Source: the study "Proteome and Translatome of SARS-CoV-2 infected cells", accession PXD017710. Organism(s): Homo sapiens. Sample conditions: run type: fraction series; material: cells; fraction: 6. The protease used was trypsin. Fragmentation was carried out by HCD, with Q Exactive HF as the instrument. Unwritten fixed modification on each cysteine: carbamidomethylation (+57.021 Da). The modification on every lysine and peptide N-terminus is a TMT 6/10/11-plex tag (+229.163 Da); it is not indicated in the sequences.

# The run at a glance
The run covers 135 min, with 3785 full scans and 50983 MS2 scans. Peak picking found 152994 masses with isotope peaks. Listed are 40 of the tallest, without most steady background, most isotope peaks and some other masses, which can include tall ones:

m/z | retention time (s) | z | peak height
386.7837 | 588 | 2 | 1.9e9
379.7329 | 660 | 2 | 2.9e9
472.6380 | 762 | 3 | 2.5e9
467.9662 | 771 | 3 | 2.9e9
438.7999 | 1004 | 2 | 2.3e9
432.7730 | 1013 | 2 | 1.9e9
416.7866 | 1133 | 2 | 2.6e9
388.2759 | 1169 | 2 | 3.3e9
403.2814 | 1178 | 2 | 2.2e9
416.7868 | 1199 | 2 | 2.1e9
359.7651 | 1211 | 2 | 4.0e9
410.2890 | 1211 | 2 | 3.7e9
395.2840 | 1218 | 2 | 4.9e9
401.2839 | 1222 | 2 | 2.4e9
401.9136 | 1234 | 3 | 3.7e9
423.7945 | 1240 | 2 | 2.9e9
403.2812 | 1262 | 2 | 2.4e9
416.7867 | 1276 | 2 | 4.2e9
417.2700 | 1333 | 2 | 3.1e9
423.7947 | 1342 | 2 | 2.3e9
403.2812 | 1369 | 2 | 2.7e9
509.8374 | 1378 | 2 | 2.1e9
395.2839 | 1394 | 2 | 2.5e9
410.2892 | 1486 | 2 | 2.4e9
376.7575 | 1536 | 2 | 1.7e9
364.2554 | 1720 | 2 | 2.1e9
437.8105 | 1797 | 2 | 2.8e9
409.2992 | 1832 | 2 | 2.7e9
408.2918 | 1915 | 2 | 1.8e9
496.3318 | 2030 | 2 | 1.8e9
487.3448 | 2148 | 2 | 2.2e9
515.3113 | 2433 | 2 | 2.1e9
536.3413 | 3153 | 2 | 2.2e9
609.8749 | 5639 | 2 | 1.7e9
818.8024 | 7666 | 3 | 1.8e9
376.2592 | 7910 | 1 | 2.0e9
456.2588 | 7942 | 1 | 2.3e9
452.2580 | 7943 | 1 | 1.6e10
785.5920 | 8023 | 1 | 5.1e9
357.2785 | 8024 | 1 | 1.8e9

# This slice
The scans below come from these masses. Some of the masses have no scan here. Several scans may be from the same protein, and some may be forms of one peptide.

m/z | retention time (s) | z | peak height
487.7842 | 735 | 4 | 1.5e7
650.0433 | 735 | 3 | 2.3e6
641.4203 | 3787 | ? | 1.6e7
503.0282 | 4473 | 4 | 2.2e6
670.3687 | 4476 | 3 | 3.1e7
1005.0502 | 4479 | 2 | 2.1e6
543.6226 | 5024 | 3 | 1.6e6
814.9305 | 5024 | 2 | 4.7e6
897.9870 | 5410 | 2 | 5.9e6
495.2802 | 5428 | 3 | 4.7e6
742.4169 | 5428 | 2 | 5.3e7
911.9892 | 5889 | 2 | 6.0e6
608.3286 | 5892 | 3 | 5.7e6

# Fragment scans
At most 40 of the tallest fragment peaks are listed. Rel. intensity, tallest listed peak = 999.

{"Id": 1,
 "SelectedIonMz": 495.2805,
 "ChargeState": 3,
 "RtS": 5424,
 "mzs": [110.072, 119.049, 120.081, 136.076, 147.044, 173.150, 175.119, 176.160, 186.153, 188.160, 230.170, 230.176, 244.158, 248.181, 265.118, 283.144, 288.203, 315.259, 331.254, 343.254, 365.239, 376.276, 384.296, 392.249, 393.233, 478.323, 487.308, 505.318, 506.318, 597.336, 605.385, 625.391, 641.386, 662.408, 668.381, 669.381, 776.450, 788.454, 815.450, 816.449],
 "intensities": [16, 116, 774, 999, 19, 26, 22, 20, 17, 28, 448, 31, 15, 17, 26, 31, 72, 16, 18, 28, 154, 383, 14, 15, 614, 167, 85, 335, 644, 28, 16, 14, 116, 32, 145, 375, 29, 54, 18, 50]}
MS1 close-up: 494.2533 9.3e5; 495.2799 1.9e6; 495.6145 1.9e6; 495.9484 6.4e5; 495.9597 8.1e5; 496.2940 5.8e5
Match: YIYFYEK (99%)
From: Vacuolar protein sorting-associated protein 35 (VPS35, Q96QK1)
Ion assignments: [(120.081, "imm. F"), (136.076, "imm. Y"), (230.170, "tag ion"), (244.158, "y2-H2O²⁺"), (365.239, "a1"), (376.276, "y1"), (393.233, "b1"), (478.323, "a2"), (487.308, "y2-H2O"), (505.318, "y2"), (506.318, "b2"), (641.386, "a3"), (668.381, "y3"), (669.381, "b3"), (788.454, "a4"), (815.450, "y4"), (816.449, "b4")]
Likely also present: IYVGNLPPDIR (3+), giving y1 175.119, y2 288.203, y5 597.336, b3 605.385, b4 662.408, b5 776.450

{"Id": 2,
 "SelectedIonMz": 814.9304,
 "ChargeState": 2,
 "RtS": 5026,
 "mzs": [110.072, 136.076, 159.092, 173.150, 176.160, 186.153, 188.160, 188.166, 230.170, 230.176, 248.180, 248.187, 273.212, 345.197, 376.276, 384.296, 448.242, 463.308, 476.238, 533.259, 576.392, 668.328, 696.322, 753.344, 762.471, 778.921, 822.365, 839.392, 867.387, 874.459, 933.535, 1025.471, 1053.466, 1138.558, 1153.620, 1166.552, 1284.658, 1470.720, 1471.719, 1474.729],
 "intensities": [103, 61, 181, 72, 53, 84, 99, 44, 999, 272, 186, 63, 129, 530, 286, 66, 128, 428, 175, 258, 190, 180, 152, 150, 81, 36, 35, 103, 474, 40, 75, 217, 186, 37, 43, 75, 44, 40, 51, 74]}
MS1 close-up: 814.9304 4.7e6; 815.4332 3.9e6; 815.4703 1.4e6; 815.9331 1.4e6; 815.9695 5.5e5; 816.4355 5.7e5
Match: DMGYGNWISK (99%)
From: Double-stranded RNA-specific adenosine deaminase (ADAR, P55265)
Ion assignments: [(136.076, "imm. Y"), (159.092, "imm. W"), (230.170, "tag ion"), (345.197, "b1"), (376.276, "y1"), (448.242, "a2"), (463.308, "y2"), (476.238, "b2"), (533.259, "b3"), (576.392, "y3"), (668.328, "a4"), (696.322, "b4"), (753.344, "b5"), (762.471, "y4"), (839.392, "a6"), (867.387, "b6"), (933.535, "y6"), (1025.471, "a7"), (1053.466, "b7"), (1138.558, "a8"), (1153.620, "y8"), (1166.552, "b8"), (1284.658, "y9")]

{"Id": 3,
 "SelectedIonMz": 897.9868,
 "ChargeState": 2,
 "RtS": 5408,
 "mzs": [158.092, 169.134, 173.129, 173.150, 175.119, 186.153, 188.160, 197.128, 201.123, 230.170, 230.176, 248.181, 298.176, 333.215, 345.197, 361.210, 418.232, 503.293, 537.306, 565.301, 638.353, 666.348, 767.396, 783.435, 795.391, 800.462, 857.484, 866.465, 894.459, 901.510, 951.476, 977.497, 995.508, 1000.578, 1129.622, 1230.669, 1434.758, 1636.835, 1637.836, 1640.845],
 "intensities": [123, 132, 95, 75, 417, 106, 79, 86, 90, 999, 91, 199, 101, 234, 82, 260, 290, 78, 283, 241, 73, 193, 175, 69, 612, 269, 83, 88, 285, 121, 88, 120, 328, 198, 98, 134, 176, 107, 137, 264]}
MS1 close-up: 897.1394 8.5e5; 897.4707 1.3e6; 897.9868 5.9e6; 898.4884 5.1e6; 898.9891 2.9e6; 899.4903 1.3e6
Match: MGFTEVTPVTGASLR (99%)
From: Double-stranded RNA-specific adenosine deaminase (ADAR, P55265)
Ion assignments: [(158.092, "y1-NH3"), (169.134, "int(PV-CO)"), (173.129, "int(VT-CO)"), (175.119, "y1"), (197.128, "int(PV)"), (201.123, "int(VT)"), (230.170, "tag ion"), (298.176, "int(VTP)"), (333.215, "a1"), (361.210, "b1"), (418.232, "b2"), (503.293, "y5"), (537.306, "a3"), (565.301, "b3"), (638.353, "a4"), (666.348, "b4"), (767.396, "a5"), (783.435, "y8-NH3"), (795.391, "b5"), (800.462, "y8"), (866.465, "a6"), (894.459, "b6"), (901.510, "y9"), (977.497, "b7-H2O"), (995.508, "b7"), (1000.578, "y10"), (1129.622, "y11"), (1230.669, "y12"), (1434.758, "y14")]

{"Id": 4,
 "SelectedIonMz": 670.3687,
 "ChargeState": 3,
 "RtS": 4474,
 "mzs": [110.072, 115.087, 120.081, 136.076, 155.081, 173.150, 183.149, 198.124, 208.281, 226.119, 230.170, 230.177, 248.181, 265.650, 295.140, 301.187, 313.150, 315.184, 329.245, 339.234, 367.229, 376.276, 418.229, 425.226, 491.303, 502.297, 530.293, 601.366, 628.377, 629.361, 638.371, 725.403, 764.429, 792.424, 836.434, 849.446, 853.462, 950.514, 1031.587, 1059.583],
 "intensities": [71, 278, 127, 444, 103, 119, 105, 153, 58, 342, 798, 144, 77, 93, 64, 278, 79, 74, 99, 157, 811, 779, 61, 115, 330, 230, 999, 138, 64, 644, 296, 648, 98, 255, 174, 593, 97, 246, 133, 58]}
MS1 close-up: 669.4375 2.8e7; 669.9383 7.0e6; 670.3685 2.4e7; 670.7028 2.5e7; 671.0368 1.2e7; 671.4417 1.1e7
Match: HYVYGPLPQSFDK (99%)
From: Cytochrome c oxidase subunit 4 isoform 1, mitochondrial (COX4I1, P13073)
Ion assignments: [(110.072, "imm. H"), (120.081, "imm. F"), (136.076, "imm. Y"), (155.081, "int(GP)"), (198.124, "int(PQ-CO)"), (226.119, "int(PQ)"), (230.170, "tag ion"), (265.650, "b2²⁺"), (295.140, "int(PQS-H2O)"), (313.150, "int(PQS)"), (315.184, "b3²⁺"), (339.234, "a1"), (367.229, "b1"), (376.276, "y1"), (418.229, "y5-H2O²⁺"), (425.226, "b5²⁺"), (491.303, "y2"), (502.297, "a2"), (530.293, "b2"), (601.366, "a3"), (629.361, "b3"), (638.371, "y3"), (725.403, "y4"), (764.429, "a4"), (792.424, "b4"), (836.434, "y5-NH3"), (849.446, "b5"), (853.462, "y5"), (950.514, "y6"), (1031.587, "a7"), (1059.583, "b7")]

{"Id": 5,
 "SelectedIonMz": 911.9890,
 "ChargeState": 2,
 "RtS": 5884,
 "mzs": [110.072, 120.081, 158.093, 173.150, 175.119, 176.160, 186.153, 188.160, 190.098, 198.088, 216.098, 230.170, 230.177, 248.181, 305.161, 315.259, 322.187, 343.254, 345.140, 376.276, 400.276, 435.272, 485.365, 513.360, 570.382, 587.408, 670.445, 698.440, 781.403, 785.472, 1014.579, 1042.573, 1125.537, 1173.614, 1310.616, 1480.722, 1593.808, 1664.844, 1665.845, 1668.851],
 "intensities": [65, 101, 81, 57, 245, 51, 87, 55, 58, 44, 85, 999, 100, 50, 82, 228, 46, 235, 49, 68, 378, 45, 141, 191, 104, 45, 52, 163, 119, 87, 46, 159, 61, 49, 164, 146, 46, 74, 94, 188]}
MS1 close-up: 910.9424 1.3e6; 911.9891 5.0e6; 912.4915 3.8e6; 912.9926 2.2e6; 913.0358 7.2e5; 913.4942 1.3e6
Match: LGIGQSQEMNTLFR (99%)
From: La-related protein 1 (LARP1, Q6PKG0) (or a close relative)
Ion assignments: [(120.081, "imm. F"), (158.093, "y1-NH3"), (175.119, "y1"), (198.088, "int(QS-H2O)"), (216.098, "int(QS)"), (230.170, "tag ion"), (305.161, "y2-NH3"), (315.259, "a1"), (322.187, "y2"), (343.254, "b1"), (345.140, "int(SQE)"), (400.276, "b2"), (435.272, "y3"), (485.365, "a3"), (513.360, "b3"), (570.382, "b4"), (670.445, "a5"), (698.440, "b5"), (781.403, "y6"), (785.472, "b6"), (1014.579, "a8"), (1042.573, "b8"), (1125.537, "y9"), (1173.614, "b9"), (1310.616, "y11"), (1480.722, "y13")]

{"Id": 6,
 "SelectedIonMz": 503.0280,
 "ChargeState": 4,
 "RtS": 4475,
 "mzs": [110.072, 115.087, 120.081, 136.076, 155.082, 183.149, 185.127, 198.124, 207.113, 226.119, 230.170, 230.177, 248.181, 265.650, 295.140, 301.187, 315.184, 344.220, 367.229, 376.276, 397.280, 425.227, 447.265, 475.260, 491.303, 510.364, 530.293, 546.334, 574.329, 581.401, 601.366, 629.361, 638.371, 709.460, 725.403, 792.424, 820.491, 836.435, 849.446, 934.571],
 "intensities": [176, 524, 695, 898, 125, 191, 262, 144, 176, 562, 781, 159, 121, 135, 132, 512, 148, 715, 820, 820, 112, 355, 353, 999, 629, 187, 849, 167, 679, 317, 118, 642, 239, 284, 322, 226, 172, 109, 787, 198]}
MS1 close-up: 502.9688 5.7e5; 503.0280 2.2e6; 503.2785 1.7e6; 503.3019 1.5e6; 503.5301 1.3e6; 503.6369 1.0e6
Same neutral mass as scan 4, at another charge and at about the same time. Shared peaks include that scan's b3²⁺, b4, b5, b5²⁺, y1, y2, y3 and y4.
Match: HYVYGPLPQSFDK (99%)
From: Cytochrome c oxidase subunit 4 isoform 1, mitochondrial (COX4I1, P13073)
Ion assignments: [(110.072, "imm. H"), (120.081, "imm. F"), (136.076, "imm. Y"), (155.082, "int(GP)"), (198.124, "int(PQ-CO)"), (226.119, "int(PQ)"), (230.170, "tag ion"), (265.650, "b2²⁺"), (315.184, "b3²⁺"), (367.229, "b1"), (376.276, "y1"), (425.227, "b5²⁺"), (491.303, "y2"), (530.293, "b2"), (601.366, "a3"), (629.361, "b3"), (638.371, "y3"), (725.403, "y4"), (792.424, "b4"), (836.435, "y5-NH3"), (849.446, "b5")]

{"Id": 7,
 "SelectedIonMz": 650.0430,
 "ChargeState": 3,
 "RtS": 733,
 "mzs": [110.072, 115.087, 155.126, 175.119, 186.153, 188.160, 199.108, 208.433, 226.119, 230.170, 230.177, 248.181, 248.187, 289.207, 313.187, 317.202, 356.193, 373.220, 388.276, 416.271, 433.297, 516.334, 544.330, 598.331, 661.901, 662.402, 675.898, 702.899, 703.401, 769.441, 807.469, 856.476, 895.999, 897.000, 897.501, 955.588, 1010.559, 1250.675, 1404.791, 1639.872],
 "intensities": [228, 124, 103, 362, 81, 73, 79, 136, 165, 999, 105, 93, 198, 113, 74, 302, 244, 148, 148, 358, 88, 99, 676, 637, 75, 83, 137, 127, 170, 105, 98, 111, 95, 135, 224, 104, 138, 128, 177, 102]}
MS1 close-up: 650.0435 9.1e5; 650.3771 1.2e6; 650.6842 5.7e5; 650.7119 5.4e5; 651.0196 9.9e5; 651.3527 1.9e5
Match: SVQPQSHKPQPTR (99%)
From: La-related protein 1 (LARP1, Q6PKG0)
Ion assignments: [(110.072, "imm. H"), (175.119, "y1"), (199.108, "int(PT)"), (226.119, "int(QP)"), (230.170, "tag ion"), (289.207, "a1"), (317.202, "b1"), (356.193, "y3-NH3"), (373.220, "y3"), (388.276, "a2"), (416.271, "b2"), (516.334, "a3"), (544.330, "b3"), (598.331, "y5"), (675.898, "b8²⁺"), (702.899, "y10²⁺"), (703.401, "y10²⁺ M+1"), (769.441, "b5"), (807.469, "int(PQSHK)"), (856.476, "b6"), (955.588, "y6"), (1404.791, "y10")]

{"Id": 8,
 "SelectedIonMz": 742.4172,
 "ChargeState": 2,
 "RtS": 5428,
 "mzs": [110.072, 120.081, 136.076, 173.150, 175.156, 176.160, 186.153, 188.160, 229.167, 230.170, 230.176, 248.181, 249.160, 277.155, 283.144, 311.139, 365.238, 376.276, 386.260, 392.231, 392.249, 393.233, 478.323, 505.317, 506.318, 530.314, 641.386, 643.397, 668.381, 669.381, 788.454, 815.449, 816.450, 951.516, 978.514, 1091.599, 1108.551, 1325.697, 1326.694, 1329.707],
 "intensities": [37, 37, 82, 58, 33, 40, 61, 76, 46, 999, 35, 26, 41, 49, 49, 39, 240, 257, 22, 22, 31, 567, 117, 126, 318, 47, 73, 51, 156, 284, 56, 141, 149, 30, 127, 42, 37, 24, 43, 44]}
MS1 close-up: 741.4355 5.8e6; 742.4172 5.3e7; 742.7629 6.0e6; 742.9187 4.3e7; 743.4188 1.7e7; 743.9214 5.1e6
Same neutral mass as scan 1, at another charge and at about the same time. The peaks in common include scan 1's b1, b2, b3, b4, y1, y2, y3 and y4.
Match: YIYFYEK (99%)
From: Vacuolar protein sorting-associated protein 35 (VPS35, Q96QK1)
Ion assignments: [(120.081, "imm. F"), (136.076, "imm. Y"), (230.170, "tag ion"), (249.160, "int(IY-CO)"), (277.155, "int(IY)"), (283.144, "int(YF-CO)"), (311.139, "int(YF)"), (365.238, "a1"), (376.276, "y1"), (393.233, "b1"), (478.323, "a2"), (505.317, "y2"), (506.318, "b2"), (641.386, "a3"), (668.381, "y3"), (669.381, "b3"), (788.454, "a4"), (815.449, "y4"), (816.450, "b4"), (978.514, "y5"), (1091.599, "y6"), (1108.551, "b6")]

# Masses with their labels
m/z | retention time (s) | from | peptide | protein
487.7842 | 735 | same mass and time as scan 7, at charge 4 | SVQPQSHKPQPTR | LARP1
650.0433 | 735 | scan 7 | SVQPQSHKPQPTR | LARP1
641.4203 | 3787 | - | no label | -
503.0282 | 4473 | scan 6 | HYVYGPLPQSFDK | COX4I1
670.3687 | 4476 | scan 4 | HYVYGPLPQSFDK | COX4I1
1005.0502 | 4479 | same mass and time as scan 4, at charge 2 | HYVYGPLPQSFDK | COX4I1
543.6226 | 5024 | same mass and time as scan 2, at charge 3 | DMGYGNWISK | ADAR
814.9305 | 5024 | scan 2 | DMGYGNWISK | ADAR
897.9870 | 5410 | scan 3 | MGFTEVTPVTGASLR | ADAR
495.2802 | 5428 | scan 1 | YIYFYEK | VPS35
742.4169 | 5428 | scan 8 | YIYFYEK | VPS35
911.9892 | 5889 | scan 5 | LGIGQSQEMNTLFR | LARP1 (or a close relative)
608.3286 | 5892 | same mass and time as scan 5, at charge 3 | LGIGQSQEMNTLFR | LARP1 (or a close relative)

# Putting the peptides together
- Scans 2 and 3: 2 peptides of Double-stranded RNA-specific adenosine deaminase (ADAR, P55265). These scans cover residues 802-816 and 1205-1214 of its 1226 residues.
- Scans 5 and 7: 2 peptides of La-related protein 1 (LARP1, Q6PKG0). These scans cover residues 186-198 and 904-917 of its 1096 residues. 1 of the peptides could also come from a close relative.